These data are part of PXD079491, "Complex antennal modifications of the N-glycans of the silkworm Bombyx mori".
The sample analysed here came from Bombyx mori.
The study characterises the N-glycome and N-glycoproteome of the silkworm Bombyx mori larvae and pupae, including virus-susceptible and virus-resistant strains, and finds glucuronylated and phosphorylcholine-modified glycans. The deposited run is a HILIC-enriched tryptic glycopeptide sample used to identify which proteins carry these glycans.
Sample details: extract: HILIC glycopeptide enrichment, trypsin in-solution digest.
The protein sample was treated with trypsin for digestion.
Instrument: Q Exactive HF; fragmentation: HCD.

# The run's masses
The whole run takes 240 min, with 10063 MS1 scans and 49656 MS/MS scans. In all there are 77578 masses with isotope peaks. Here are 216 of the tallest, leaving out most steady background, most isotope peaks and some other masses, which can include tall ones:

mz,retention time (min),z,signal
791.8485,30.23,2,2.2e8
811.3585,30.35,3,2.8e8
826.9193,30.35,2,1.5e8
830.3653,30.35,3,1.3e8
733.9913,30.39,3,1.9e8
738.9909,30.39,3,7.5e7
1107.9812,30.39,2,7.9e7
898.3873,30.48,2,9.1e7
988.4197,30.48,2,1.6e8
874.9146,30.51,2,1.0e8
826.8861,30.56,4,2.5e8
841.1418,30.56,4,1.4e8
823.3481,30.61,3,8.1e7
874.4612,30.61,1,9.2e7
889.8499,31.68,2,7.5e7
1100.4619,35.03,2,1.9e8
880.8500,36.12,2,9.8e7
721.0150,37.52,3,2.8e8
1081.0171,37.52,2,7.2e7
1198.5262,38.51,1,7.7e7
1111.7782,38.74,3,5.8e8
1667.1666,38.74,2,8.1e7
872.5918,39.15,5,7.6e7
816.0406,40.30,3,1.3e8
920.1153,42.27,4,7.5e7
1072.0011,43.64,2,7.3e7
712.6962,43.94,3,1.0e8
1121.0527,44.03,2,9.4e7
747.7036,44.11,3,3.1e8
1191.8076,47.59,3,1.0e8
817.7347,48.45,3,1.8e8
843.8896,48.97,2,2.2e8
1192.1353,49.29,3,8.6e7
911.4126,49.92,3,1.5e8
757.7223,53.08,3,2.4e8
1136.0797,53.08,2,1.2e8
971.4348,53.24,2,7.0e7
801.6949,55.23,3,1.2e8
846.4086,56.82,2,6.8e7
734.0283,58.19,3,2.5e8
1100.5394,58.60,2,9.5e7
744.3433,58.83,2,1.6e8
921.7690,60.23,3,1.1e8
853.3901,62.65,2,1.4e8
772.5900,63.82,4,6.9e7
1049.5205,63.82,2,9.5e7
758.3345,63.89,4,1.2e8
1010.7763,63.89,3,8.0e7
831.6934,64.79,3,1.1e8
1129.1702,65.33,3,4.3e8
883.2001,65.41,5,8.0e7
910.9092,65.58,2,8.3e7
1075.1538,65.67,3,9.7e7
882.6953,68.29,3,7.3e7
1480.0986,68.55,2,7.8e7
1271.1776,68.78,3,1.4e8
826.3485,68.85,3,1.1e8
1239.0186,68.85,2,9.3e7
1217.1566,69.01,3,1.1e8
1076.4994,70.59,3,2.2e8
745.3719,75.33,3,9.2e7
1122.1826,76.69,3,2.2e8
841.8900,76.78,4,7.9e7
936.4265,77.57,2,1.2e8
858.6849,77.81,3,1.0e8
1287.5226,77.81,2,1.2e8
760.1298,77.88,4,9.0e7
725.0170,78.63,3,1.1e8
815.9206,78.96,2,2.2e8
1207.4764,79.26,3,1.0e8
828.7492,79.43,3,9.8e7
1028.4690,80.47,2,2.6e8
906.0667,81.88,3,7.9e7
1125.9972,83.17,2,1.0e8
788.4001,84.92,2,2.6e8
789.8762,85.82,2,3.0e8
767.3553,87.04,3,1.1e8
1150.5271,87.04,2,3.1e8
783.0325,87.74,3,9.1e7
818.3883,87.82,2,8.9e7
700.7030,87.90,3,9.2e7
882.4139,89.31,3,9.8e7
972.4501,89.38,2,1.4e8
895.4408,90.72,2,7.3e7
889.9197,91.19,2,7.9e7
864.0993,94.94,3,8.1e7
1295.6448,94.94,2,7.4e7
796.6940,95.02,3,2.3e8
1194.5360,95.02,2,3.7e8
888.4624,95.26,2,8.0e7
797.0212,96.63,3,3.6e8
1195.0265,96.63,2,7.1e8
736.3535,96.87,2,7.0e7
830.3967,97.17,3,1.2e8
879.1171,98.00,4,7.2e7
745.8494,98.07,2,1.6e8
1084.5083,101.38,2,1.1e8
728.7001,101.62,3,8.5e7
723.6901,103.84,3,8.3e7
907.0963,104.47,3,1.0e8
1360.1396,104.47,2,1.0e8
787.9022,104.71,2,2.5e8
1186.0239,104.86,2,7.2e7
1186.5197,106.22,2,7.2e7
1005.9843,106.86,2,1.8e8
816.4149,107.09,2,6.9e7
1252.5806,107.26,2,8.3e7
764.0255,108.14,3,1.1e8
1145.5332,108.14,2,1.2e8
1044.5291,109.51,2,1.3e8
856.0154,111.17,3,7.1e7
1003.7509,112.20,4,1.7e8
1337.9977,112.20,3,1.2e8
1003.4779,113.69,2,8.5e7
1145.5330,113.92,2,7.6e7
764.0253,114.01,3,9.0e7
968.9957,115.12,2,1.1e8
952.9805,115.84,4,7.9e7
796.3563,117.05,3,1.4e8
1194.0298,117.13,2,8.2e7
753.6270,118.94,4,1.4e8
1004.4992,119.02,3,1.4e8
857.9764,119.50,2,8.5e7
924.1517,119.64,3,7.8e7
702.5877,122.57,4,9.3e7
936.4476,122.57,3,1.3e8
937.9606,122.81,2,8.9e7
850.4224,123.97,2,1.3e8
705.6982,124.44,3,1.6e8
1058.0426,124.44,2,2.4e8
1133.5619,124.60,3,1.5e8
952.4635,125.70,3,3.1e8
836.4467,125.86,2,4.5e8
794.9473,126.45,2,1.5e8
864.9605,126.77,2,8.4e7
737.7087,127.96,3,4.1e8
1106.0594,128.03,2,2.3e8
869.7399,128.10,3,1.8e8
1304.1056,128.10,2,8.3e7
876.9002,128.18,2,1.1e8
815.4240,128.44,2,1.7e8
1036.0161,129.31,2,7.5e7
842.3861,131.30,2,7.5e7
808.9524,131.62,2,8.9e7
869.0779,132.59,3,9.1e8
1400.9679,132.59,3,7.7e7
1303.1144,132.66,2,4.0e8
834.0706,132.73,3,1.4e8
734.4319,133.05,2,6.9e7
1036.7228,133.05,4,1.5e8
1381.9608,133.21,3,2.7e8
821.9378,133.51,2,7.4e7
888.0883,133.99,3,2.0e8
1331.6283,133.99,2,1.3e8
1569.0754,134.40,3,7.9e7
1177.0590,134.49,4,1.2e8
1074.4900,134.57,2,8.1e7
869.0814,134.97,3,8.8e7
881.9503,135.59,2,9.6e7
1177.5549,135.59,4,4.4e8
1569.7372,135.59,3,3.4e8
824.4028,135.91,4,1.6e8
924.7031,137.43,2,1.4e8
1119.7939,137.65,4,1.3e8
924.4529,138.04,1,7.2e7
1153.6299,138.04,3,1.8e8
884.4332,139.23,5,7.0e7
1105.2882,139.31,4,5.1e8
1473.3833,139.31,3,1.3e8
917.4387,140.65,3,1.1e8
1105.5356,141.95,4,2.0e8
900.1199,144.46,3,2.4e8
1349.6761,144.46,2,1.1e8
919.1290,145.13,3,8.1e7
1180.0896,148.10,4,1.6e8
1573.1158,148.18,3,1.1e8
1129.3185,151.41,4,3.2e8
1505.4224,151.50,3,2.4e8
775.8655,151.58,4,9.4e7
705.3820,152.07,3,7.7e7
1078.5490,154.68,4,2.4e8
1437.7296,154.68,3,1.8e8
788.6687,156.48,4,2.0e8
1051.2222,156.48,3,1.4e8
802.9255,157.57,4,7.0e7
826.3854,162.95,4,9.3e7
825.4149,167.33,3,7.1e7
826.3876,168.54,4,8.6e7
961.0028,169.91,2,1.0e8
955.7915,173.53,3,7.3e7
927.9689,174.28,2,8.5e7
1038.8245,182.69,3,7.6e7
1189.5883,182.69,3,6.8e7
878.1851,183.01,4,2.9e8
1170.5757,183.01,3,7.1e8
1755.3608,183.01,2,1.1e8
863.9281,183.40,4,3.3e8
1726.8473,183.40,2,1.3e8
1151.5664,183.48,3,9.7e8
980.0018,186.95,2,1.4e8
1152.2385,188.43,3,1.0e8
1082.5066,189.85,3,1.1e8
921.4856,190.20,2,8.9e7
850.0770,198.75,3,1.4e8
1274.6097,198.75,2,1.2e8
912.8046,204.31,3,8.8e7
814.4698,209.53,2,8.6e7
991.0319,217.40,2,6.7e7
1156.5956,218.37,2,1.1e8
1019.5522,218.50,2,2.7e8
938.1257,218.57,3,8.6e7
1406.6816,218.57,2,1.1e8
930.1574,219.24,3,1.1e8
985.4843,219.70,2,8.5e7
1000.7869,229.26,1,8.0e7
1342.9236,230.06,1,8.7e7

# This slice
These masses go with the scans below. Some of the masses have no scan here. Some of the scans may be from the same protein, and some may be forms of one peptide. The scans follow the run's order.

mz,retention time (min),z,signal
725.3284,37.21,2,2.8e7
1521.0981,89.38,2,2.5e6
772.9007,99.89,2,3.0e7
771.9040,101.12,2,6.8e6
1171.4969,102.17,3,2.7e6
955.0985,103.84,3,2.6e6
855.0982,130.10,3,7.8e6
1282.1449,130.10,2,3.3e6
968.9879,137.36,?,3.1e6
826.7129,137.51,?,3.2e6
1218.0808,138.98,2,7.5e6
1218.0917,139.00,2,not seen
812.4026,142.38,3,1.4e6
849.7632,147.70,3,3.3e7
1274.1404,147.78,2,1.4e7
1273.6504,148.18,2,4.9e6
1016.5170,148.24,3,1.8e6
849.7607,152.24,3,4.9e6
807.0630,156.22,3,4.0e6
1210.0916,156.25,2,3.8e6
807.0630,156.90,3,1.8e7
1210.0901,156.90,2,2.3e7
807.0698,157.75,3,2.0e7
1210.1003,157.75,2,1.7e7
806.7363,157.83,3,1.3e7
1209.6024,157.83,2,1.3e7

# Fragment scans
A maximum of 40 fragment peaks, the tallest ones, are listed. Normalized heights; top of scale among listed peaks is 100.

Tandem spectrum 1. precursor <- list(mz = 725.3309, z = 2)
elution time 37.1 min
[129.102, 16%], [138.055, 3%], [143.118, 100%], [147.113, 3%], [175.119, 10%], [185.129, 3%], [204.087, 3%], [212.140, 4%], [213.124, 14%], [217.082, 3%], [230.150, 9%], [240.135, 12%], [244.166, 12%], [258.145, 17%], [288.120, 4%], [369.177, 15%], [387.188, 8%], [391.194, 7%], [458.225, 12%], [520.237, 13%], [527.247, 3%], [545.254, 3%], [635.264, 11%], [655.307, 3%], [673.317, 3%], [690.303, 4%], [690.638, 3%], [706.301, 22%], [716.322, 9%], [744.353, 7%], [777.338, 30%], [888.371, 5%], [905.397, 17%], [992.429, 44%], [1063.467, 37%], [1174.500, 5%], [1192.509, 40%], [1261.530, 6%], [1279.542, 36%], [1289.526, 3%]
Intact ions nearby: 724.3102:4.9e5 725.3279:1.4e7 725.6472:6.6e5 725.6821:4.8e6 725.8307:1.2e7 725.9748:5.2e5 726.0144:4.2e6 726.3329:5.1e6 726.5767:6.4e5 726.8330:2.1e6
Fragment ions:
175.119 y1 +R
391.194 y3 +SE
520.237 y4 +E
635.264 y5 +D
706.301 y6 +A
777.338 y7 +A
905.397 y8 +Q
992.429 y9 +S
1063.467 y10 +A
1192.509 y11 +E
1279.542 y12 +S
258.145 b2 +[+57.0215]-LS
387.188 b3 +E
458.225 b4 +A
545.254 b5 +S
673.317 b6 +Q
744.353 b7 +A
888.371 y8-NH3
1174.500 y11-H2O
1261.530 y12-H2O
240.135 b2-H2O
369.177 b3-H2O
527.247 b5-H2O
655.307 b6-H2O
143.118 a1
230.150 a2
716.322 parent-H2O^2
217.082 int SE
288.120 int SEA
Assignment: [+57.0215]-LSEASQAADESER (likely, 75%)
Protein: Tropomyosin-2 (Q1HPQ0), if the peptide is right

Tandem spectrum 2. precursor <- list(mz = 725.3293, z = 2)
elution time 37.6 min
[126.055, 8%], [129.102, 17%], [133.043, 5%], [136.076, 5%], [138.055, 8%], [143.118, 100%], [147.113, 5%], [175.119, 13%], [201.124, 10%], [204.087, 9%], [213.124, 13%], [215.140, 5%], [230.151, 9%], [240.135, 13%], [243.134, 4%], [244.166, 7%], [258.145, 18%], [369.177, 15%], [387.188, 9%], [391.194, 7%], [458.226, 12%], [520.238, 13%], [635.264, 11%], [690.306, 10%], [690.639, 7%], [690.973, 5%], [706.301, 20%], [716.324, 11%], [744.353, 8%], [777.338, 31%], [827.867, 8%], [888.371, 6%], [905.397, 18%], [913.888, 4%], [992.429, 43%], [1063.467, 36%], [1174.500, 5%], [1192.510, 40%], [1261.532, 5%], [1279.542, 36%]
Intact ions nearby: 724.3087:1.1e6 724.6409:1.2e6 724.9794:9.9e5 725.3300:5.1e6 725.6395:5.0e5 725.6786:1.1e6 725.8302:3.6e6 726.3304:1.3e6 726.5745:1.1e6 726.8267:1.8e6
Fragment ions:
175.119 y1 +R
391.194 y3 +SE
520.238 y4 +E
635.264 y5 +D
706.301 y6 +A
777.338 y7 +A
905.397 y8 +Q
992.429 y9 +S
1063.467 y10 +A
1192.510 y11 +E
1279.542 y12 +S
258.145 b2 +[+57.0215]-LS
387.188 b3 +E
458.226 b4 +A
744.353 b7 +SQA
888.371 y8-NH3
1174.500 y11-H2O
1261.532 y12-H2O
240.135 b2-H2O
369.177 b3-H2O
143.118 a1
230.151 a2
716.324 parent-H2O^2
Assignment: [+57.0215]-LSEASQAADESER (likely, 75%)
Protein: Tropomyosin-2 (Q1HPQ0), if the peptide is right

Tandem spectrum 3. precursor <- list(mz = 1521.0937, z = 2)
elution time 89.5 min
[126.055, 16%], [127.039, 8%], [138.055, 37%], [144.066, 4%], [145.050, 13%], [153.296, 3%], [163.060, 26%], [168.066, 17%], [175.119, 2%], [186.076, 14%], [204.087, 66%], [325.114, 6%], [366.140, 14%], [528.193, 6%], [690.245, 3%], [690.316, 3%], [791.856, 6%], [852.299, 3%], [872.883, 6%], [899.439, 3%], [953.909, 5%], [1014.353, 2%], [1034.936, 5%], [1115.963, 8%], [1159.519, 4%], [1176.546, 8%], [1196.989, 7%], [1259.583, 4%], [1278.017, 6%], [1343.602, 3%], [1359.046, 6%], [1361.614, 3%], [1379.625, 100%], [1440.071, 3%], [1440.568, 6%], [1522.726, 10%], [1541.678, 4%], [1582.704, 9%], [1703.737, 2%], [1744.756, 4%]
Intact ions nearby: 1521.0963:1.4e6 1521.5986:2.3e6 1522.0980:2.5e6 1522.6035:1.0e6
Fragment ions:
175.119 y1 +R
899.439 y7
138.055 HexNAc fragment oxonium
144.066 HexNAc fragment oxonium
168.066 HexNAc-2H2O oxonium
186.076 HexNAc-H2O oxonium
204.087 HexNAc oxonium
366.140 HexHexNAc oxonium
528.193 Hex2HexNAc oxonium
690.316 Y1^2
791.856 Y2^2
872.883 Y3^2
953.909 Y4^2
1034.936 Y5^2
1176.546 Y0
1379.625 Y1
1582.704 Y2
1744.756 Y3
Assignment: YN[+1864.6342]FSNYVNR (probable, 90%)
Protein: Purple acid phosphatase (A0A8R2AIB5)

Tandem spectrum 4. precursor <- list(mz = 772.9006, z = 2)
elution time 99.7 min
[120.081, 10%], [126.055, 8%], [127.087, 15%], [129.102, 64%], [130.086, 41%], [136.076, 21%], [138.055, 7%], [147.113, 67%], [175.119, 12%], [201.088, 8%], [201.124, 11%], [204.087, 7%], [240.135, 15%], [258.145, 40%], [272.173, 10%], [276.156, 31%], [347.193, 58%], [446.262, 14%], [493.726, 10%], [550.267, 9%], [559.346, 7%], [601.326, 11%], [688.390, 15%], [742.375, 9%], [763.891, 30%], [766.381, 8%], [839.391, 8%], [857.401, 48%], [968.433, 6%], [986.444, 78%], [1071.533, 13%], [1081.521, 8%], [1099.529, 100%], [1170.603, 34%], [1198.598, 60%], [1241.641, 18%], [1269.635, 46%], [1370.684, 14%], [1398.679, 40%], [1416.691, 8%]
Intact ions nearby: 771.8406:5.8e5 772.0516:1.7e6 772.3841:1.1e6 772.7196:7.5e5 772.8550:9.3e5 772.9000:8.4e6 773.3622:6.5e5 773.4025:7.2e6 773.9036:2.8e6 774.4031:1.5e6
Fragment ions:
147.113 y1 +K
276.156 y2 +E
347.193 y3 +A
446.262 y4 +V
559.346 y5 +L
688.390 y6 +E
601.326 y10^2
742.375 b6
857.401 b7 +D
986.444 b8 +E
493.726 b8^2
1099.529 b9 +L
550.267 b9^2
1198.598 b10 +V
1269.635 b11 +A
1398.679 b12 +E
129.102 y1-H2O
130.086 y1-NH3
258.145 y2-H2O
839.391 b7-H2O
968.433 b8-H2O
1081.521 b9-H2O
201.124 a2
1071.533 a9
1170.603 a10
1241.641 a11
1370.684 a12
763.891 parent-H2O^2
201.088 int AE
Assignment: EVDRLEDELVAEK (confident, 99%)
Protein: Tropomyosin-2 (Q1HPQ0)

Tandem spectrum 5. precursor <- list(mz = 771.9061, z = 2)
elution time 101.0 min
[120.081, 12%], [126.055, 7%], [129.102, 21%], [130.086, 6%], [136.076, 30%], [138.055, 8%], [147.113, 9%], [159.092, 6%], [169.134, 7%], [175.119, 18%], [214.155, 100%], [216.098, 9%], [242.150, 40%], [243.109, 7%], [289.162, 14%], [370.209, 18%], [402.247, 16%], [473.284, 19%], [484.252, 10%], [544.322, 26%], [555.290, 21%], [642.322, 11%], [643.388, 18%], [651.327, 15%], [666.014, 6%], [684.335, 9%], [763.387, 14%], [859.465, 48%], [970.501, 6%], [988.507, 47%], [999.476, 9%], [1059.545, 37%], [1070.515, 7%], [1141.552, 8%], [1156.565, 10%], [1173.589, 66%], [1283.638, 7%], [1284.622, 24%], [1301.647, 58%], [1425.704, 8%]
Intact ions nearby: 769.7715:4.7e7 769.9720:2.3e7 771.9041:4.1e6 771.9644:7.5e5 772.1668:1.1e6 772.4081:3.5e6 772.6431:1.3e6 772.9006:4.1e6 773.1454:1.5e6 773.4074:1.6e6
Fragment ions:
175.119 y1 +R
289.162 y2 +N
402.247 y3 +L
473.284 y4 +A
544.322 y5 +A
643.388 y6 +V
859.465 y8 +SE
988.507 y9 +E
1059.545 y10 +A
1173.589 y11 +N
1301.647 y12 +Q
651.327 y12^2
242.150 b2 +[+57.0215]-AL
370.209 b3 +Q
484.252 b4 +N
555.290 b5 +A
684.335 b6 +E
999.476 b9 +SEV
1070.515 b10 +A
1141.552 b11 +A
970.501 y9-H2O
1156.565 y11-NH3
1283.638 y12-H2O
1284.622 y12-NH3
642.322 y12-H2O^2
214.155 a2
763.387 parent-NH3^2
243.109 int QN
Assignment: [+57.0215]-ALQNAESEVAALNR (likely, 65%)
Protein: Tropomyosin-2 (Q1HPQ0), if the peptide is right

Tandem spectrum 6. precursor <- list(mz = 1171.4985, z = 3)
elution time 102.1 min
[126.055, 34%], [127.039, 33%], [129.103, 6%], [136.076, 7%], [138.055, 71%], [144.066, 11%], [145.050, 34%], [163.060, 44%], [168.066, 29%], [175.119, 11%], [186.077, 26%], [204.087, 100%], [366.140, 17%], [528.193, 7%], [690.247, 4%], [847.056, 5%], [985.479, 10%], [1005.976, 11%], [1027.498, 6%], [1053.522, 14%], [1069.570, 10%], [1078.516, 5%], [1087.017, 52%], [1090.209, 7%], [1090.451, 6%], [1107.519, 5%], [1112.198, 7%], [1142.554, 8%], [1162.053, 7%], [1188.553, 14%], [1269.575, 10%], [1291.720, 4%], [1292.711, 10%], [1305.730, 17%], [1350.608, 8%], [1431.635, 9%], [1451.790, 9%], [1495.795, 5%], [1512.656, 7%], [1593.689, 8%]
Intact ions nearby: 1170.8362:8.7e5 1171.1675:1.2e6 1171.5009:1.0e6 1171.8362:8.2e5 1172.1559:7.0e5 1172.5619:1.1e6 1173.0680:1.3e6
Fragment ions: -
Assignment: no confident match

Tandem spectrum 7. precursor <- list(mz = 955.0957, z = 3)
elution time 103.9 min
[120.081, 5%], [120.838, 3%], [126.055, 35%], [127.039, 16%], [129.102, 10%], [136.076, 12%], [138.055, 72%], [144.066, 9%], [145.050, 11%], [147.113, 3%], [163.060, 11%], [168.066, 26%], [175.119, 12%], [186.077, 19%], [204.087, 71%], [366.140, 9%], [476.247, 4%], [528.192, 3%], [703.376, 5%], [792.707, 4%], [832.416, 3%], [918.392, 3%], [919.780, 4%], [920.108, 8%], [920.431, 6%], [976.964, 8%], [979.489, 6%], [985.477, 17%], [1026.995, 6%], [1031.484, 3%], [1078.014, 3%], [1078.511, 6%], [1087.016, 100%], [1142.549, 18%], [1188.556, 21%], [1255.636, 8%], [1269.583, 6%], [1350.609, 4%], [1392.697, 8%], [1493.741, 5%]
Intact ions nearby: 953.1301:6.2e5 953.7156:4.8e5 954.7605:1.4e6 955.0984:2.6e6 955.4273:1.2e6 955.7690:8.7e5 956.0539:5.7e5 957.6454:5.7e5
Fragment ions:
175.119 y1 +R
476.247 y4 +SVD
703.376 y6 +QV
832.416 y7 +E
979.489 y8 +F
1142.549 y9 +Y
1255.636 y10 +I
1392.697 y11 +H
1493.741 y12 +T
138.055 HexNAc fragment oxonium
144.066 HexNAc fragment oxonium
168.066 HexNAc-2H2O oxonium
186.077 HexNAc-H2O oxonium
204.087 HexNAc oxonium
366.140 HexHexNAc oxonium
528.192 Hex2HexNAc oxonium
792.707 Y2^3
985.477 Y0^2
1087.016 Y1^2
1188.556 Y2^2
1269.583 Y3^2
1350.609 Y4^2
120.081 Imm-F
136.076 Imm-Y
Assignment: AYN[+892.3172]QTHIYFEQVSVDR via the M+1 peak (probable, 90%)
Protein: Purple acid phosphatase (A0A8R2AIB5)

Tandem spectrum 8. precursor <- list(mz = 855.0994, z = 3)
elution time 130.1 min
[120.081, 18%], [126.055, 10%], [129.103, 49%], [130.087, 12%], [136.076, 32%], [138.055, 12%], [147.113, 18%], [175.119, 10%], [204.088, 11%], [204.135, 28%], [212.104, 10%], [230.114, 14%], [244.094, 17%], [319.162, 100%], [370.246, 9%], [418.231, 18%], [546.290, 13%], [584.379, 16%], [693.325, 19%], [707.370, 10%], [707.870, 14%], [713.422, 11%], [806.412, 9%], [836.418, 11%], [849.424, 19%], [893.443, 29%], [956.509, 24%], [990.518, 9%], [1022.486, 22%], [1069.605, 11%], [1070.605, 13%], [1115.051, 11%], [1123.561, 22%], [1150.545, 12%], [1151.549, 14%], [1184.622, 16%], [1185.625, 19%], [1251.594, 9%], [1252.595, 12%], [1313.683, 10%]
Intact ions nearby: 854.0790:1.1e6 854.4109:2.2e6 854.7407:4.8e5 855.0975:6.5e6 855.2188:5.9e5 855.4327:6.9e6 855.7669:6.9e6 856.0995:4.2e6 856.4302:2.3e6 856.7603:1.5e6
Fragment ions:
147.113 y1 +K
204.135 y2 +G
319.162 y3 +N[+0.9840]
418.231 y4 +V
546.290 y5 +Q
693.325 y6 +M[+15.9949]
806.412 y7 +L
893.443 y8 +S
1022.486 y9 +E
1150.545 y10 +Q
1251.594 y11 +T
370.246 b3 +KIQ
584.379 b5 +TI
713.422 b6 +E
956.509 b8 +NE
1184.622 b10 +LD
707.370 b12^2 +QT
129.103 y1-H2O
130.087 y1-NH3
849.424 parent-NH3^3
212.104 int QT-H2O
230.114 int QT
244.094 int EN
707.870 b12^2 isotope
1151.549 y10 isotope
1185.625 b10 isotope
1252.595 y11 isotope
Assignment: KIQTIENELDQTQESLM[+15.9949]QVN[+0.9840]GK (confident, 99%)
Protein: Tropomyosin-2 (Q1HPQ0)

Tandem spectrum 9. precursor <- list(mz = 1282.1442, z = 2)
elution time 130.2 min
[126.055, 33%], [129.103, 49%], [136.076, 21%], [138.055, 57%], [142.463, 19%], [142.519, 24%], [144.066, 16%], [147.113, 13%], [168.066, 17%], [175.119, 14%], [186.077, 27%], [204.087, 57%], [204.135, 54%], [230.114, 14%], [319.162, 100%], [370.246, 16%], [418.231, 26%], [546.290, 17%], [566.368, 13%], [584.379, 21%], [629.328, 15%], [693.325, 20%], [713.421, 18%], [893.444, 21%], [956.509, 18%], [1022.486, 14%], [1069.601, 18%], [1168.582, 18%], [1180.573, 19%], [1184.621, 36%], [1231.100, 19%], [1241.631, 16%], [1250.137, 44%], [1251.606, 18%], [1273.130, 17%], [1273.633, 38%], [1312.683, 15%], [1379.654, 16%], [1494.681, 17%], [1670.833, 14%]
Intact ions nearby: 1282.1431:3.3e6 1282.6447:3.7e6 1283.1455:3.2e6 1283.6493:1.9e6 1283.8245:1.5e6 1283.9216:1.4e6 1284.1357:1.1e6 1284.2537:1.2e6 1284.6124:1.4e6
The same neutral mass as scan 8, in a different charge state and at about the same time. Recurring here: scan 8's y1, y2, y3, y4, y5, y6, y8 and y9.
Fragment ions:
147.113 y1 +K
204.135 y2 +G
319.162 y3 +N[+0.9840]
418.231 y4 +V
546.290 y5 +Q
693.325 y6 +M[+15.9949]
893.444 y8 +SL
1022.486 y9 +E
1379.654 y12 +QTQ
1494.681 y13 +D
370.246 b3 +KIQ
584.379 b5 +TI
713.421 b6 +E
956.509 b8 +NE
1069.601 b9 +L
1184.621 b10 +D
1312.683 b11 +Q
1670.833 b14 +TQE
1180.573 b20^2
129.103 y1-H2O
629.328 y6-CH4SO
566.368 b5-H2O
1250.137 parent-CH4SO^2
1273.130 parent-H2O^2
1273.633 parent-NH3^2
230.114 int QT
Assignment: KIQTIENELDQTQESLM[+15.9949]QVN[+0.9840]GK (confident, 99%)
Protein: Tropomyosin-2 (Q1HPQ0)

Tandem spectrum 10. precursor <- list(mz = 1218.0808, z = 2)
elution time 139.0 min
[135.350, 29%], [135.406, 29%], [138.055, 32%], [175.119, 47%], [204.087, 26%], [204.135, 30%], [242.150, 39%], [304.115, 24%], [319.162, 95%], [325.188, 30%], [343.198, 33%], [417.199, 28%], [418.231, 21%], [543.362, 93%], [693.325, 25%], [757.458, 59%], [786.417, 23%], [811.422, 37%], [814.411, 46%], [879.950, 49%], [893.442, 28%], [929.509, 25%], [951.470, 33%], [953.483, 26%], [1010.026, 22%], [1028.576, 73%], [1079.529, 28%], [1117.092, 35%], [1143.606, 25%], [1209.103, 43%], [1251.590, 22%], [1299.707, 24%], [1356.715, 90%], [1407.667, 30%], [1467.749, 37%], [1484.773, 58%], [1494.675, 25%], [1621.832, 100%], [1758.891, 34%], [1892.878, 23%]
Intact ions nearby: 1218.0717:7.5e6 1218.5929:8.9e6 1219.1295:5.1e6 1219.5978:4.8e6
Relative to scan 9, this peptide measures about 128.13 Da lighter. The peaks in common include scan 9's y2, y3, y4, y6, y8 and y13.
Fragment ions:
204.135 y2 +GK
319.162 y3 +N[+0.9840]
418.231 y4 +V
693.325 y6 +M[+15.9949]Q
893.442 y8 +SL
1251.590 y11 +TQE
1494.675 y13 +DQ
242.150 b2 +IQ
343.198 b3 +T
325.188 b3-H2O
Assignment: IQTIENELDQTQESLM[+15.9949]QVN[+0.9840]GK (probable, 90%)
Protein: Tropomyosin-2 (Q1HPQ0)

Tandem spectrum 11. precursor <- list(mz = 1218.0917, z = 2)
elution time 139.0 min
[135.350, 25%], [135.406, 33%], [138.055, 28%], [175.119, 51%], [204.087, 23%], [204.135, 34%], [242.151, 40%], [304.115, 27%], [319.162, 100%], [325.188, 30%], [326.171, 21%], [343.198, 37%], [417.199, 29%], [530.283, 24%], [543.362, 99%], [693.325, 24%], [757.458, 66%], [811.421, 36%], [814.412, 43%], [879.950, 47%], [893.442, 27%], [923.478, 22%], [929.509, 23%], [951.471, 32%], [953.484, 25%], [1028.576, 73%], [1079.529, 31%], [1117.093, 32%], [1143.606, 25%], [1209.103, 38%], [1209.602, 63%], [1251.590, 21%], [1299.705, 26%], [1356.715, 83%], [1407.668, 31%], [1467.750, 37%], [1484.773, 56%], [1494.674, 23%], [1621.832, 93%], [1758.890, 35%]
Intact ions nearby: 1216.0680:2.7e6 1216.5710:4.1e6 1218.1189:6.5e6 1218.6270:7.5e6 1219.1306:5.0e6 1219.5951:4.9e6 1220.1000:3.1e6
Same precursor as scan 10 and at about the same time. Recurring here: that scan's b2, b3, y2, y3, y6, y8, y11 and y13.
Fragment ions:
204.135 y2 +GK
319.162 y3 +N[+0.9840]
693.325 y6 +M[+15.9949]QV
893.442 y8 +SL
1251.590 y11 +TQE
1494.674 y13 +DQ
242.151 b2 +IQ
343.198 b3 +T
325.188 b3-H2O
326.171 b3-NH3
923.478 b8-H2O
Assignment: IQTIENELDQTQESLM[+15.9949]QVN[+0.9840]GK (probable, 90%)
Protein: Tropomyosin-2 (Q1HPQ0)

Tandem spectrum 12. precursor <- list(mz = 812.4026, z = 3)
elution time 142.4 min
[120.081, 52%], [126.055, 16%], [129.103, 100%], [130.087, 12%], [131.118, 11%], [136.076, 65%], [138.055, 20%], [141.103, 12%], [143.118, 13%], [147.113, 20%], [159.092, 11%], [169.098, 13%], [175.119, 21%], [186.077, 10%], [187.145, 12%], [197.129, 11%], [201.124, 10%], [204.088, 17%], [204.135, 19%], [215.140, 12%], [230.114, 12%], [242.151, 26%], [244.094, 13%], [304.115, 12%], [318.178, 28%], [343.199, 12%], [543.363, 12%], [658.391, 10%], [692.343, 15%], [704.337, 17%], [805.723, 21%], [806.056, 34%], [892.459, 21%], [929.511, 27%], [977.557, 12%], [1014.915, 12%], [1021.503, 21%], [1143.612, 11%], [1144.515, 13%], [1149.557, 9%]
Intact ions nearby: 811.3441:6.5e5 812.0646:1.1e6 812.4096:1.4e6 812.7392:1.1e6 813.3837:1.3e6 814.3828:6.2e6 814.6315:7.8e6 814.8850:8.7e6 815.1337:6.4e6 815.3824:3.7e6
Fragment ions:
147.113 y1 +K
204.135 y2 +G
318.178 y3 +N
692.343 y6 +M[+15.9949]QV
892.459 y8 +SL
1021.503 y9 +E
1149.557 y10 +Q
242.151 b2 +IQ
343.199 b3 +T
129.103 y1-H2O
130.087 y1-NH3
806.056 parent-H2O^3
Assignment: IQTIENELDQTQESLM[+15.9949]QVNGK via the M+1 peak (likely, 70%) or IQTIEN[+0.9840]ELDQTQESLM[+15.9949]QVNGK (unlikely, 15%)
The 1 Da shift has two readings: isotope or deamidation.
Protein: Tropomyosin-2 (Q1HPQ0)

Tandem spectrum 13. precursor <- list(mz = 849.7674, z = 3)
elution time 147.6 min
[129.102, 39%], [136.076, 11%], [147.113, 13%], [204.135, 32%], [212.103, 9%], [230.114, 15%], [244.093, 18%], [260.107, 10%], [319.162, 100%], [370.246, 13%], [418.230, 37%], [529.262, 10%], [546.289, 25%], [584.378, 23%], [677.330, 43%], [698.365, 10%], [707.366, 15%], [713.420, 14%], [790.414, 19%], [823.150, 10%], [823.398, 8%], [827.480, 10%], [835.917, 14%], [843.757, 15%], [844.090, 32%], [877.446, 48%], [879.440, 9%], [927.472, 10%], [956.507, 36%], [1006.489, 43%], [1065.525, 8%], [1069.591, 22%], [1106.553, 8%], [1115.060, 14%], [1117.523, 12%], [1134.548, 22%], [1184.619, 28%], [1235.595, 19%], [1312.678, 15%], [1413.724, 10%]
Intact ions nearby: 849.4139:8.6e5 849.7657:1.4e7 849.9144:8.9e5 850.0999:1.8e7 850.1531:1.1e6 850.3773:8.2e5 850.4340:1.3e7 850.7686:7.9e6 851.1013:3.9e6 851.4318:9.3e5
Compared with scan 9, the neutral mass is about 15.99 Da lighter. Shared peaks include scan 9's b9, b10, b11, y1, y2, y3, y4 and y5. Moved by the same mass: that scan's y6 to 677.330, y8 to 877.446, y9 to 1006.489.
Fragment ions:
147.113 y1 +K
204.135 y2 +G
319.162 y3 +N[+0.9840]
418.230 y4 +V
546.289 y5 +Q
677.330 y6 +M
790.414 y7 +L
877.446 y8 +S
1006.489 y9 +E
1134.548 y10 +Q
1235.595 y11 +T
370.246 b3 +KIQ
584.378 b5 +TI
713.420 b6 +E
956.507 b8 +NE
1069.591 b9 +L
1184.619 b10 +D
1312.678 b11 +Q
1413.724 b12 +T
707.366 b12^2
835.917 b14^2 +QE
879.440 b15^2 +S
1065.525 b18^2 +LMQ
1115.060 b19^2 +V
129.102 y1-H2O
529.262 y5-NH3
1117.523 y10-NH3
698.365 b12-H2O^2
1106.553 b19-NH3^2
843.757 parent-H2O^3
844.090 parent-NH3^3
212.103 int QT-H2O
230.114 int QT
244.093 int EN
260.107 int MQ
Assignment: KIQTIENELDQTQESLMQVN[+0.9840]GK (confident, 99%)
Protein: Tropomyosin-2 (Q1HPQ0)

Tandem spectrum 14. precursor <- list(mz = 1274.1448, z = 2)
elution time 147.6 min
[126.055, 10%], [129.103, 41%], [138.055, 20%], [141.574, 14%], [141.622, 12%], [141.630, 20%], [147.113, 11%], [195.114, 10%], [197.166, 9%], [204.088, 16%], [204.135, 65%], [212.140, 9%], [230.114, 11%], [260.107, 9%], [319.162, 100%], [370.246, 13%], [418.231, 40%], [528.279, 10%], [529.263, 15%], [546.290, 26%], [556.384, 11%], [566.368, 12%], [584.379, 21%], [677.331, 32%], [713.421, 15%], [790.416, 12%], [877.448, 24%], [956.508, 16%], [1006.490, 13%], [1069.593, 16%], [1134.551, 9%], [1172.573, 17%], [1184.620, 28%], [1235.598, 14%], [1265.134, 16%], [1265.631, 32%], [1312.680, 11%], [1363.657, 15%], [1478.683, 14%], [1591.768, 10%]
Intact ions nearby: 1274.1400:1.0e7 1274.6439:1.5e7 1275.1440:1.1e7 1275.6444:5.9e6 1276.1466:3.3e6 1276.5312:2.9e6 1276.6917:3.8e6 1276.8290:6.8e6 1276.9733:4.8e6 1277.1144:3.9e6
The same neutral mass as scan 13, at another charge and at about the same time. The peaks in common include scan 13's y4, y5, y6, y7, y8, y9, y10 and y11.
Fragment ions:
147.113 y1 +K
204.135 y2 +G
319.162 y3 +N[+0.9840]
418.231 y4 +V
546.290 y5 +Q
677.331 y6 +M
790.416 y7 +L
877.448 y8 +S
1006.490 y9 +E
1134.551 y10 +Q
1235.598 y11 +T
1363.657 y12 +Q
1478.683 y13 +D
1591.768 y14 +L
370.246 b3 +KIQ
584.379 b5 +TI
713.421 b6 +E
956.508 b8 +NE
1069.593 b9 +L
1184.620 b10 +D
1312.680 b11 +Q
1172.573 b20^2
129.103 y1-H2O
529.263 y5-NH3
566.368 b5-H2O
556.384 a5
1265.134 parent-H2O^2
1265.631 parent-NH3^2
230.114 int QT
260.107 int MQ
Assignment: KIQTIENELDQTQESLMQVN[+0.9840]GK (confident, 99%)
Protein: Tropomyosin-2 (Q1HPQ0)

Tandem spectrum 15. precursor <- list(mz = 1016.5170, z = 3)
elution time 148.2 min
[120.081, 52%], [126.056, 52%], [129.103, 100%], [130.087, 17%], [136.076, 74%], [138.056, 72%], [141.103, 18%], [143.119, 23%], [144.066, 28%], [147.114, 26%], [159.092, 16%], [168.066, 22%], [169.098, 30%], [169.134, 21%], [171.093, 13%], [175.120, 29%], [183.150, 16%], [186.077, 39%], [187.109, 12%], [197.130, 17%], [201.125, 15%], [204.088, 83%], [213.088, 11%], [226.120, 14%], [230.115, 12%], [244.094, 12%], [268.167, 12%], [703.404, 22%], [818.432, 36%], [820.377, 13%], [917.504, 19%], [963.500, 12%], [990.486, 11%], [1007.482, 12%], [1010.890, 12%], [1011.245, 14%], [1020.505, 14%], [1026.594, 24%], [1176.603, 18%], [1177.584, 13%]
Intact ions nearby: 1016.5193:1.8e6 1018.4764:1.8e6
Fragment ions:
147.114 y1 +K
703.404 y6
818.432 y7 +N[+0.9840]
917.504 y8 +V
1176.603 y10 +MQ
129.103 y1-H2O
130.087 y1-NH3
Assignment: KIQTIENELDQTQESLMQVN[+0.9840]GKLEEK via the M+1 peak (possible, 55%)
Protein: Tropomyosin-2 (Q1HPQ0), if the peptide is right

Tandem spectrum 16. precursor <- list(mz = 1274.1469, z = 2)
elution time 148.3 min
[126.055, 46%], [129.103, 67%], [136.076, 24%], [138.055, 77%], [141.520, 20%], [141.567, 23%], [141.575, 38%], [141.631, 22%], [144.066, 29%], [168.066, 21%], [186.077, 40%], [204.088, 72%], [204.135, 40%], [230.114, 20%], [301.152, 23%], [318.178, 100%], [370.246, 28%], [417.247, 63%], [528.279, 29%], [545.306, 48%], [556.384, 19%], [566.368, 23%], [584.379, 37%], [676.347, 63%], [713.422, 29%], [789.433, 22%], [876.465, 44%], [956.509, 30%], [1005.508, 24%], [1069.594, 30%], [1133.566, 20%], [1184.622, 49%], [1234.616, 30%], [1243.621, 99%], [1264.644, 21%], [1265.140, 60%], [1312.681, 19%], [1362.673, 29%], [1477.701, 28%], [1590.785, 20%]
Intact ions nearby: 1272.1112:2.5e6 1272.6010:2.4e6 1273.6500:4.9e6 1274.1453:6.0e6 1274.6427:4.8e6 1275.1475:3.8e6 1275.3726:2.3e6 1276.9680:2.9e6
Fragment ions:
204.135 y2 +GK
318.178 y3 +N
417.247 y4 +V
545.306 y5 +Q
676.347 y6 +M
789.433 y7 +L
876.465 y8 +S
1005.508 y9 +E
1133.566 y10 +Q
1234.616 y11 +T
1362.673 y12 +Q
1477.701 y13 +D
1590.785 y14 +L
370.246 b3 +KIQ
584.379 b5 +TI
713.422 b6 +E
956.509 b8 +NE
1069.594 b9 +L
1184.622 b10 +D
1312.681 b11 +Q
129.103 y1-H2O
301.152 y3-NH3
528.279 y5-NH3
566.368 b5-H2O
556.384 a5
1264.644 parent-H2O^2
1265.140 parent-NH3^2
230.114 int QT
Assignment: KIQTIENELDQTQESLMQVNGK via the M+1 peak (confident, 99%)
Protein: Tropomyosin-2 (Q1HPQ0)

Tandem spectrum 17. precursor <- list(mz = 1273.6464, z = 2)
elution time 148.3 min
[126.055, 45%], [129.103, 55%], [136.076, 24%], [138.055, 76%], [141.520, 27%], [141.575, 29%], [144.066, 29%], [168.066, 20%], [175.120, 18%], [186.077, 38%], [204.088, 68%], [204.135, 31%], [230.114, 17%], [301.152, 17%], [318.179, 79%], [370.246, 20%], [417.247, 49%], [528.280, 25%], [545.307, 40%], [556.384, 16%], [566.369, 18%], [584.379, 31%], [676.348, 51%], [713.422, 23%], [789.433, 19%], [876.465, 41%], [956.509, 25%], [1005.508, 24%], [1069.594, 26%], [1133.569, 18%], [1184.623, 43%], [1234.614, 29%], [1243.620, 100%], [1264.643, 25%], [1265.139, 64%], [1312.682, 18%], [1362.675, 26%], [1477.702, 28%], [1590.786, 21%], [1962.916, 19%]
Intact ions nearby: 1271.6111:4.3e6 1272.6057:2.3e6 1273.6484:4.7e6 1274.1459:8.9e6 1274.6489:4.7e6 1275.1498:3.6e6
Against scan 14, this peptide measures about 1.00 Da lighter. Shared peaks include scan 14's b3, b5, b6, b8, b9, b10, b11 and y2. Moved by the same mass: scan 14's y5 to 545.307, y6 to 676.348, y7 to 789.433, y8 to 876.465, y9 to 1005.508.
Fragment ions:
204.135 y2 +GK
318.179 y3 +N
417.247 y4 +V
545.307 y5 +Q
676.348 y6 +M
789.433 y7 +L
876.465 y8 +S
1005.508 y9 +E
1133.569 y10 +Q
1234.614 y11 +T
1362.675 y12 +Q
1477.702 y13 +D
1590.786 y14 +L
1962.916 y17 +ENE
370.246 b3 +KIQ
584.379 b5 +TI
713.422 b6 +E
956.509 b8 +NE
1069.594 b9 +L
1184.623 b10 +D
1312.682 b11 +Q
129.103 y1-H2O
301.152 y3-NH3
528.280 y5-NH3
566.369 b5-H2O
556.384 a5
1264.643 parent-H2O^2
1265.139 parent-NH3^2
230.114 int QT
Assignment: KIQTIENELDQTQESLMQVNGK (confident, 99%)
Protein: Tropomyosin-2 (Q1HPQ0)

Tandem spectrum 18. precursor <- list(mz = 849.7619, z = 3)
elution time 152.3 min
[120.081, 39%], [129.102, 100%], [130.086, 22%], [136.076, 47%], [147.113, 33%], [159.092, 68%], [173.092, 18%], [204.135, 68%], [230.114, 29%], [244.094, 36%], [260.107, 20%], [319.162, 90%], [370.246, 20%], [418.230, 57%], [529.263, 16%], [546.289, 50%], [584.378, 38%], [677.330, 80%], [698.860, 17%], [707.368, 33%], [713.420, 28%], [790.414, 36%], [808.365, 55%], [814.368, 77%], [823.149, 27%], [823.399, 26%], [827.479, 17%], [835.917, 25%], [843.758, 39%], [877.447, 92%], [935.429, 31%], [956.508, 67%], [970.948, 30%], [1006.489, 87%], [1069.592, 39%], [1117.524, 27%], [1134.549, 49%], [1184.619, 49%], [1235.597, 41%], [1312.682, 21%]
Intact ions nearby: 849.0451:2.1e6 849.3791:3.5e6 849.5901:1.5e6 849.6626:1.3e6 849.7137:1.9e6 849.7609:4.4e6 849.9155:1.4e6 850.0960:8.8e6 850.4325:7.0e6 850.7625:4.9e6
The same neutral mass as scan 14, in a different charge state, but 5 min later. Recurring here: that scan's y4, y5, y6, y7, y8, y9, y10 and y11.
Fragment ions:
147.113 y1 +K
204.135 y2 +G
319.162 y3 +N[+0.9840]
418.230 y4 +V
546.289 y5 +Q
677.330 y6 +M
790.414 y7 +L
877.447 y8 +S
1006.489 y9 +E
1134.549 y10 +Q
1235.597 y11 +T
370.246 b3 +KIQ
584.378 b5 +TI
713.420 b6 +E
956.508 b8 +NE
1069.592 b9 +L
1184.619 b10 +D
1312.682 b11 +Q
707.368 b12^2 +T
835.917 b14^2 +QE
129.102 y1-H2O
130.086 y1-NH3
529.263 y5-NH3
1117.524 y10-NH3
698.860 b12-NH3^2
843.758 parent-H2O^3
230.114 int QT
244.094 int EN
260.107 int MQ
Assignment: KIQTIENELDQTQESLMQVN[+0.9840]GK (confident, 99%)
Protein: Tropomyosin-2 (Q1HPQ0)

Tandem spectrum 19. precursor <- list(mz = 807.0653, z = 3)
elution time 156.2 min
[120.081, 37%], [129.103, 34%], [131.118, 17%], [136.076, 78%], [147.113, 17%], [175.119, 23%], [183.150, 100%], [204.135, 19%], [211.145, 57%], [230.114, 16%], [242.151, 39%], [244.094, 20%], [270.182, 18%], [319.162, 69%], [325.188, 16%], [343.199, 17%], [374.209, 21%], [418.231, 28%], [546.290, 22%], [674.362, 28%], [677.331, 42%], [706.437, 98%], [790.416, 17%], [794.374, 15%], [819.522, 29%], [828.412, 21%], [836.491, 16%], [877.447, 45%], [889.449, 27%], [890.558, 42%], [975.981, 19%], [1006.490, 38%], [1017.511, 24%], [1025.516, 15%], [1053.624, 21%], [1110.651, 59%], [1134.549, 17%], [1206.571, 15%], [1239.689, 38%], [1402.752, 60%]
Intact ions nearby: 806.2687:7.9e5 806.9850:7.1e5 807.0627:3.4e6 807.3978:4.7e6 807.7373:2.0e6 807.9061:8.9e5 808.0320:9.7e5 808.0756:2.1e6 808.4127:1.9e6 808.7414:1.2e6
Compared with scan 10, the neutral mass is about 15.97 Da lighter. The peaks in common include scan 10's b2, b3, y2, y3 and y4.
Fragment ions:
147.113 y1 +K
204.135 y2 +G
319.162 y3 +N[+0.9840]
418.231 y4 +V
546.290 y5 +Q
677.331 y6 +M
790.416 y7 +L
877.447 y8 +S
1006.490 y9 +E
1134.549 y10 +Q
242.151 b2 +IQ
343.199 b3 +T
828.412 b7
129.103 y1-H2O
325.188 b3-H2O
Assignment: IQTIENELDQTQESLMQVN[+0.9840]GK (confident, 99%)
Protein: Tropomyosin-2 (Q1HPQ0)

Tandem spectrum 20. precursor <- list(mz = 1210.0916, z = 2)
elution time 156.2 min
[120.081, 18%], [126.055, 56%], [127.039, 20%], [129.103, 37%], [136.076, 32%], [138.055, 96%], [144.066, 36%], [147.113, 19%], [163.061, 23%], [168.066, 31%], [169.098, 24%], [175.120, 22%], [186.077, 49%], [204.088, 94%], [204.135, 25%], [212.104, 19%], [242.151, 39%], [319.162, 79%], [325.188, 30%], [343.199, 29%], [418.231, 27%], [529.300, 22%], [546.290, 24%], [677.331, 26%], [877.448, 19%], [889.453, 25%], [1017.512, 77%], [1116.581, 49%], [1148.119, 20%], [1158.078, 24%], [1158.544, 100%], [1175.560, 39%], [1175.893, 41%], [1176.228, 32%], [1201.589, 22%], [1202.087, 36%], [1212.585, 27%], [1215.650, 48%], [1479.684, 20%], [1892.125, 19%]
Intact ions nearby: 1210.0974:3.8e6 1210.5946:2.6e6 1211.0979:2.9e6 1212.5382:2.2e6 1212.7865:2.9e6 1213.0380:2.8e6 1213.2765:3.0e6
Same neutral mass as scan 19, at another charge and at about the same time. Shared peaks include that scan's b3, y1, y2, y3, y4, y5, y6 and y8.
Fragment ions:
147.113 y1 +K
204.135 y2 +G
319.162 y3 +N[+0.9840]
418.231 y4 +V
546.290 y5 +Q
677.331 y6 +M
877.448 y8 +SL
242.151 b2 +IQ
343.199 b3 +T
129.103 y1-H2O
325.188 b3-H2O
1201.589 parent-NH3^2
1202.087 parent-NH3^2 isotope
Assignment: IQTIENELDQTQESLMQVN[+0.9840]GK (probable, 90%)
Protein: Tropomyosin-2 (Q1HPQ0)

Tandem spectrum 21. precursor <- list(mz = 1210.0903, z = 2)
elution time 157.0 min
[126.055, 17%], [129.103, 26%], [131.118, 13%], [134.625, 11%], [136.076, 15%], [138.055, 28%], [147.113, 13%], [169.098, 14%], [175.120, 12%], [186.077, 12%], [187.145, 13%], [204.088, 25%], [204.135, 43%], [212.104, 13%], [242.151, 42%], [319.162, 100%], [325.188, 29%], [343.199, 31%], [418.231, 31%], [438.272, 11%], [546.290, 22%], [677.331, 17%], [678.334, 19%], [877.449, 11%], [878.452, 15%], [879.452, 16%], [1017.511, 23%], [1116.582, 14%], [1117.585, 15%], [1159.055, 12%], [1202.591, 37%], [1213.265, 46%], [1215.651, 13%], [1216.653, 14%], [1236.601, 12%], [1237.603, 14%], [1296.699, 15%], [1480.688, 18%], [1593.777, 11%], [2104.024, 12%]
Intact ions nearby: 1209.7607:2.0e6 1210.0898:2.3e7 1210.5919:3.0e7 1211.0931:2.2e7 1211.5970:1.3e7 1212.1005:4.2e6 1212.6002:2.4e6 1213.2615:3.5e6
The same precursor as scan 20. The peaks in common include scan 20's b3, y1, y2, y3, y4, y5, y6 and y8.
Fragment ions:
147.113 y1 +K
204.135 y2 +G
319.162 y3 +N[+0.9840]
418.231 y4 +V
546.290 y5 +Q
677.331 y6 +M
877.449 y8 +SL
242.151 b2 +IQ
343.199 b3 +T
129.103 y1-H2O
325.188 b3-H2O
438.272 b4-H2O
Assignment: IQTIENELDQTQESLMQVN[+0.9840]GK (probable, 90%)
Protein: Tropomyosin-2 (Q1HPQ0)

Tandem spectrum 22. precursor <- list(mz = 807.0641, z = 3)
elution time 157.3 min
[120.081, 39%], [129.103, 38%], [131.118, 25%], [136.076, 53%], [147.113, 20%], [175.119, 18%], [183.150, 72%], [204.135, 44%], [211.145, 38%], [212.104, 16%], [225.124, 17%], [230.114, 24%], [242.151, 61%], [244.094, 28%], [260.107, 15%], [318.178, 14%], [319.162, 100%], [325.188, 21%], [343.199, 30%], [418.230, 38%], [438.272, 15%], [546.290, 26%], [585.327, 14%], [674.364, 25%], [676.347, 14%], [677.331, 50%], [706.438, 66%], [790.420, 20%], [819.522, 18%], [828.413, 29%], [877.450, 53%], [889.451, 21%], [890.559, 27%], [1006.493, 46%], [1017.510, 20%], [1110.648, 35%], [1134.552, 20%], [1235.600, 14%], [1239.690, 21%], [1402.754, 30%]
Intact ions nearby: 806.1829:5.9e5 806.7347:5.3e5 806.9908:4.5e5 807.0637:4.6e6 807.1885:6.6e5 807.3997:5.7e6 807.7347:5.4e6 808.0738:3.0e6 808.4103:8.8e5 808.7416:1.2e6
The same neutral mass as scan 20, in a different charge state. Recurring here: that scan's b3, y1, y2, y3, y4, y5, y6 and y8.
Fragment ions:
147.113 y1 +K
204.135 y2 +G
319.162 y3 +N[+0.9840]
418.230 y4 +V
546.290 y5 +Q
677.331 y6 +M
790.420 y7 +L
877.450 y8 +S
1006.493 y9 +E
1134.552 y10 +Q
1235.600 y11 +T
242.151 b2 +IQ
343.199 b3 +T
585.327 b5 +IE
828.413 b7 +NE
129.103 y1-H2O
225.124 b2-NH3
325.188 b3-H2O
438.272 b4-H2O
212.104 int QT-H2O
230.114 int QT
244.094 int EN
260.107 int MQ
Assignment: IQTIENELDQTQESLMQVN[+0.9840]GK (confident, 99%)
Protein: Tropomyosin-2 (Q1HPQ0)

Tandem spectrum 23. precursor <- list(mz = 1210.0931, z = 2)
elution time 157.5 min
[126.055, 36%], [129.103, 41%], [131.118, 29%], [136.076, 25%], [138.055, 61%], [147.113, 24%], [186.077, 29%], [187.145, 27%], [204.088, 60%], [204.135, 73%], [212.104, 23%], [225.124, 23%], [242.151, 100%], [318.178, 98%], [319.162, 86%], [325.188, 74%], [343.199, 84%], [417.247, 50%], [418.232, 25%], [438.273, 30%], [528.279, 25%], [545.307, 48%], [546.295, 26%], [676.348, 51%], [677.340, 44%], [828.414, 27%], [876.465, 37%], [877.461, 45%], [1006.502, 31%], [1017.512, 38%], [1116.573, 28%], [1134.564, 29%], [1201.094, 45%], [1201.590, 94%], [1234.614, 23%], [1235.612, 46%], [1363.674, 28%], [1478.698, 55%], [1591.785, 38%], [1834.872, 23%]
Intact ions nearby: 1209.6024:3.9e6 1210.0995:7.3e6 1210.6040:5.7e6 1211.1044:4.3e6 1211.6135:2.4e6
The same neutral mass as scan 22, at another charge and at about the same time. The peaks in common include that scan's y3, y4, y5, y6, y8, y9, y10 and y11.
Fragment ions:
147.113 y1 +K
204.135 y2 +G
319.162 y3 +N[+0.9840]
418.232 y4 +V
546.295 y5 +Q
677.340 y6 +M
877.461 y8 +SL
1006.502 y9 +E
1134.564 y10 +Q
1235.612 y11 +T
1363.674 y12 +Q
1478.698 y13 +D
1591.785 y14 +L
1834.872 y16 +NE
242.151 b2 +IQ
343.199 b3 +T
828.414 b7
129.103 y1-H2O
225.124 b2-NH3
325.188 b3-H2O
438.273 b4-H2O
1201.094 parent-H2O^2
1201.590 parent-NH3^2
Assignment: IQTIENELDQTQESLMQVN[+0.9840]GK (likely, 70%) or IQTIENELDQTQ[+0.9840]ESLMQVNGK (unlikely, 15%) or IQTIENELDQ[+0.9840]TQESLMQVNGK (unlikely, 5%)
Too few site-determining ions to place the modification firmly.
Protein: Tropomyosin-2 (Q1HPQ0)

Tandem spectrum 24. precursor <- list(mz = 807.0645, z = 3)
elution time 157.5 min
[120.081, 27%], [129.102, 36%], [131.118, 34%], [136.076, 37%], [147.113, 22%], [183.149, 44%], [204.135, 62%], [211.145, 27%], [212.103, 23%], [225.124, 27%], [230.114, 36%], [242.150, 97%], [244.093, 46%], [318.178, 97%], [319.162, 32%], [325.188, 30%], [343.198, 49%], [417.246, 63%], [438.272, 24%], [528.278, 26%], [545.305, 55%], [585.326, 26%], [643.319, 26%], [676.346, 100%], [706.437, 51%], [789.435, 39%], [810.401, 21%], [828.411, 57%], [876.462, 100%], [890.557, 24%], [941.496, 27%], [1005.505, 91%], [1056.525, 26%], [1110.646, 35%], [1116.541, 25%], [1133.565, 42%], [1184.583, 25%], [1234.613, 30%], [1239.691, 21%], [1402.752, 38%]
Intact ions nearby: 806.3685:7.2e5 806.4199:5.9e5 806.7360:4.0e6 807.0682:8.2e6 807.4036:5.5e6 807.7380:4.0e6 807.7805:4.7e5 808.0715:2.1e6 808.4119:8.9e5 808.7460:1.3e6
Fragment ions:
147.113 y1 +K
204.135 y2 +G
318.178 y3 +N
417.246 y4 +V
545.305 y5 +Q
676.346 y6 +M
789.435 y7 +L
876.462 y8 +S
1005.505 y9 +E
1133.565 y10 +Q
1234.613 y11 +T
242.150 b2 +IQ
343.198 b3 +T
585.326 b5 +IE
828.411 b7 +NE
941.496 b8 +L
1056.525 b9 +D
1184.583 b10 +Q
129.102 y1-H2O
528.278 y5-NH3
1116.541 y10-NH3
225.124 b2-NH3
325.188 b3-H2O
438.272 b4-H2O
810.401 b7-H2O
212.103 int QT-H2O
230.114 int QT
244.093 int EN
Assignment: IQTIENELDQTQESLMQVNGK via the M+1 peak (confident, 98%)
Protein: Tropomyosin-2 (Q1HPQ0)

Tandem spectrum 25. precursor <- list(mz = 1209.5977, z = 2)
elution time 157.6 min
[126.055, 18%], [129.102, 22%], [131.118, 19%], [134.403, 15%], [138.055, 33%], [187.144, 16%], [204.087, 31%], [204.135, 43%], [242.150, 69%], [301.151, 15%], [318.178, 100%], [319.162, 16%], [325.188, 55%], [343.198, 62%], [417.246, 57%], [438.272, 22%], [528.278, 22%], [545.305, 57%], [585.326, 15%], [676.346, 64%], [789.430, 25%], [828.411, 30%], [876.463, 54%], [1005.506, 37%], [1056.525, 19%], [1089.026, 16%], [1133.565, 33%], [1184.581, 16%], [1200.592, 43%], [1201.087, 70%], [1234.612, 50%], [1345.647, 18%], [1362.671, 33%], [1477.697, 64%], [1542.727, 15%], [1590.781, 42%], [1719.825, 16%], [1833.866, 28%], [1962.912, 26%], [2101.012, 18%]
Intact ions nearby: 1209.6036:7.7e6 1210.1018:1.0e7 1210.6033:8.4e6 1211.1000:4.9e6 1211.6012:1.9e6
Relative to scan 21, the neutral mass is about 0.99 Da lighter. The peaks in common include scan 21's b2, b3 and y2. Moved by the same mass: scan 21's y3 to 318.178, y4 to 417.246, y5 to 545.305, y6 to 676.346, y8 to 876.463.
Fragment ions:
204.135 y2 +GK
318.178 y3 +N
417.246 y4 +V
545.305 y5 +Q
676.346 y6 +M
789.430 y7 +L
876.463 y8 +S
1005.506 y9 +E
1133.565 y10 +Q
1234.612 y11 +T
1362.671 y12 +Q
1477.697 y13 +D
1590.781 y14 +L
1719.825 y15 +E
1833.866 y16 +N
1962.912 y17 +E
1089.026 y19^2 +TI
242.150 b2 +IQ
343.198 b3 +T
585.326 b5 +IE
828.411 b7 +NE
1056.525 b9 +LD
1184.581 b10 +Q
1542.727 b13 +TQE
2101.012 b18
129.102 y1-H2O
301.151 y3-NH3
528.278 y5-NH3
1345.647 y12-NH3
325.188 b3-H2O
438.272 b4-H2O
1200.592 parent-H2O^2
1201.087 parent-NH3^2
Assignment: IQTIENELDQTQESLMQVNGK (confident, 99%)
Protein: Tropomyosin-2 (Q1HPQ0)

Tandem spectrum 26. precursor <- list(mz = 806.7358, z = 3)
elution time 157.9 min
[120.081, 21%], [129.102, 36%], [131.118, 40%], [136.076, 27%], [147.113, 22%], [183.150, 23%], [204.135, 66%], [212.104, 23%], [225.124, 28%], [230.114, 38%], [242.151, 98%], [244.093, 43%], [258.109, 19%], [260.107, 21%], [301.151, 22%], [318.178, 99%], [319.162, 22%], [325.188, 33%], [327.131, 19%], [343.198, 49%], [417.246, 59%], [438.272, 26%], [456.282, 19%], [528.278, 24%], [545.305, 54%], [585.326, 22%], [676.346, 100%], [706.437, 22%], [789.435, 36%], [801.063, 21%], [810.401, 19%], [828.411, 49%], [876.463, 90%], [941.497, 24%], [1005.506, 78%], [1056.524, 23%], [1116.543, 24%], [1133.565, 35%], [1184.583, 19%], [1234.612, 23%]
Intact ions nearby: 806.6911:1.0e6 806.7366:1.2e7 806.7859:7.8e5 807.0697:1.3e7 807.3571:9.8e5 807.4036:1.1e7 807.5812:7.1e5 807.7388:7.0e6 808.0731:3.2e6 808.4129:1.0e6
Same neutral mass as scan 25, at another charge and at about the same time. Recurring here: that scan's y4, y5, y6, y7, y8, y9, y10 and y11.
Fragment ions:
147.113 y1 +K
204.135 y2 +G
318.178 y3 +N
417.246 y4 +V
545.305 y5 +Q
676.346 y6 +M
789.435 y7 +L
876.463 y8 +S
1005.506 y9 +E
1133.565 y10 +Q
1234.612 y11 +T
242.151 b2 +IQ
343.198 b3 +T
456.282 b4 +I
585.326 b5 +E
828.411 b7 +NE
941.497 b8 +L
1056.524 b9 +D
1184.583 b10 +Q
129.102 y1-H2O
301.151 y3-NH3
528.278 y5-NH3
1116.543 y10-NH3
225.124 b2-NH3
325.188 b3-H2O
438.272 b4-H2O
810.401 b7-H2O
801.063 parent-NH3^3
212.104 int QT-H2O
230.114 int QT
244.093 int EN
258.109 int QE
260.107 int MQ
Assignment: IQTIENELDQTQESLMQVNGK (confident, 99%)
Protein: Tropomyosin-2 (Q1HPQ0)

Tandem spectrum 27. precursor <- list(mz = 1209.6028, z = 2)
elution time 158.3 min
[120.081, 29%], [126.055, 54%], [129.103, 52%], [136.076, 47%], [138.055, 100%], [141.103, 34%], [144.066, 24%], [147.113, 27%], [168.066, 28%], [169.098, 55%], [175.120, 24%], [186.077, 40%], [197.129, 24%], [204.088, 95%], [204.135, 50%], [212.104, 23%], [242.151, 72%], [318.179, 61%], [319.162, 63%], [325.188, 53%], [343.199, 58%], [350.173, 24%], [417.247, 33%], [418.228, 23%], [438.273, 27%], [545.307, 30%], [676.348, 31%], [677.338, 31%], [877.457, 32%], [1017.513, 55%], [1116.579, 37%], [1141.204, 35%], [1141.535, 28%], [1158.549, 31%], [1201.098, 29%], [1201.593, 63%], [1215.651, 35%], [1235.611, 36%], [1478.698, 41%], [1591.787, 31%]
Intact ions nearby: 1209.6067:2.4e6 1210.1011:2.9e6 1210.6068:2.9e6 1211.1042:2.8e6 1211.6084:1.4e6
The same neutral mass as scan 26, at another charge and at about the same time. The peaks in common include scan 26's b2, b3, y1, y2, y3, y4, y5 and y6.
Fragment ions:
147.113 y1 +K
204.135 y2 +G
318.179 y3 +N
417.247 y4 +V
545.307 y5 +Q
676.348 y6 +M
242.151 b2 +IQ
343.199 b3 +T
129.103 y1-H2O
325.188 b3-H2O
438.273 b4-H2O
1201.098 parent-NH3^2
1201.593 parent-NH3^2 isotope
Assignment: IQTIENELDQTQESLMQVNGK (probable, 90%)
Protein: Tropomyosin-2 (Q1HPQ0)

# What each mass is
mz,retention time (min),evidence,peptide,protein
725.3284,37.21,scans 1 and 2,[+57.0215]-LSEASQAADESER (uncertain),"Tropomyosin-2 (Q1HPQ0), if the peptide is right"
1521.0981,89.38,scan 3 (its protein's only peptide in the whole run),YN[+1864.6342]FSNYVNR,Purple acid phosphatase (A0A8R2AIB5) (rests on one peptide)
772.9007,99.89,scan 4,EVDRLEDELVAEK,Tropomyosin-2 (Q1HPQ0)
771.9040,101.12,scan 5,[+57.0215]-ALQNAESEVAALNR (uncertain),"Tropomyosin-2 (Q1HPQ0), if the peptide is right"
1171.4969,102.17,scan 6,unknown,-
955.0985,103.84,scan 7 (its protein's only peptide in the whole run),AYN[+892.3172]QTHIYFEQVSVDR via the M+1 peak,Purple acid phosphatase (A0A8R2AIB5) (rests on one peptide)
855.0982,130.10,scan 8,KIQTIENELDQTQESLM[+15.9949]QVN[+0.9840]GK,Tropomyosin-2 (Q1HPQ0)
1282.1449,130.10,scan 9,KIQTIENELDQTQESLM[+15.9949]QVN[+0.9840]GK,Tropomyosin-2 (Q1HPQ0)
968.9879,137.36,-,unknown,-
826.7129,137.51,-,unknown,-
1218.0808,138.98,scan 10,IQTIENELDQTQESLM[+15.9949]QVN[+0.9840]GK,Tropomyosin-2 (Q1HPQ0)
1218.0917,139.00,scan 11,IQTIENELDQTQESLM[+15.9949]QVN[+0.9840]GK,Tropomyosin-2 (Q1HPQ0)
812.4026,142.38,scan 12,IQTIENELDQTQESLM[+15.9949]QVNGK via the M+1 peak (uncertain),Tropomyosin-2 (Q1HPQ0)
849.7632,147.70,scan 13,KIQTIENELDQTQESLMQVN[+0.9840]GK,Tropomyosin-2 (Q1HPQ0)
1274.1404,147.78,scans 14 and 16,KIQTIENELDQTQESLMQVNGK via the M+1 peak,Tropomyosin-2 (Q1HPQ0)
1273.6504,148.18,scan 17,KIQTIENELDQTQESLMQVNGK,Tropomyosin-2 (Q1HPQ0)
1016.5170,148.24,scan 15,KIQTIENELDQTQESLMQVN[+0.9840]GKLEEK via the M+1 peak (uncertain),"Tropomyosin-2 (Q1HPQ0), if the peptide is right"
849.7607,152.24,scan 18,KIQTIENELDQTQESLMQVN[+0.9840]GK,Tropomyosin-2 (Q1HPQ0)
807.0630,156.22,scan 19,IQTIENELDQTQESLMQVN[+0.9840]GK,Tropomyosin-2 (Q1HPQ0)
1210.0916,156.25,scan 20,IQTIENELDQTQESLMQVN[+0.9840]GK,Tropomyosin-2 (Q1HPQ0)
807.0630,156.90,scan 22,IQTIENELDQTQESLMQVN[+0.9840]GK,Tropomyosin-2 (Q1HPQ0)
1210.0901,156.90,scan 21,IQTIENELDQTQESLMQVN[+0.9840]GK,Tropomyosin-2 (Q1HPQ0)
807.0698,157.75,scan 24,IQTIENELDQTQESLMQVNGK via the M+1 peak,Tropomyosin-2 (Q1HPQ0)
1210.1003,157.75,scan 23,IQTIENELDQTQESLMQVN[+0.9840]GK (site uncertain),Tropomyosin-2 (Q1HPQ0)
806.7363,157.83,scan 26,IQTIENELDQTQESLMQVNGK,Tropomyosin-2 (Q1HPQ0)
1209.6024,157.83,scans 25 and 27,IQTIENELDQTQESLMQVNGK,Tropomyosin-2 (Q1HPQ0)

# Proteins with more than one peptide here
- Scans 3 and 7: 2 peptides of Purple acid phosphatase (A0A8R2AIB5). These scans cover residues 208-216 and 398-413 of its 433 residues.
- Scans 4, 8, 9, 10, 11, 12, 13, 14, 16, 17, 18, 19, 20, 21, 22, 23, 24, 25, 26 and 27: 3 peptides of Tropomyosin-2 (Q1HPQ0). These scans cover residues 49-70 and 252-264 of its 285 residues. Scans 1, 2, 5 and 15 may belong here too.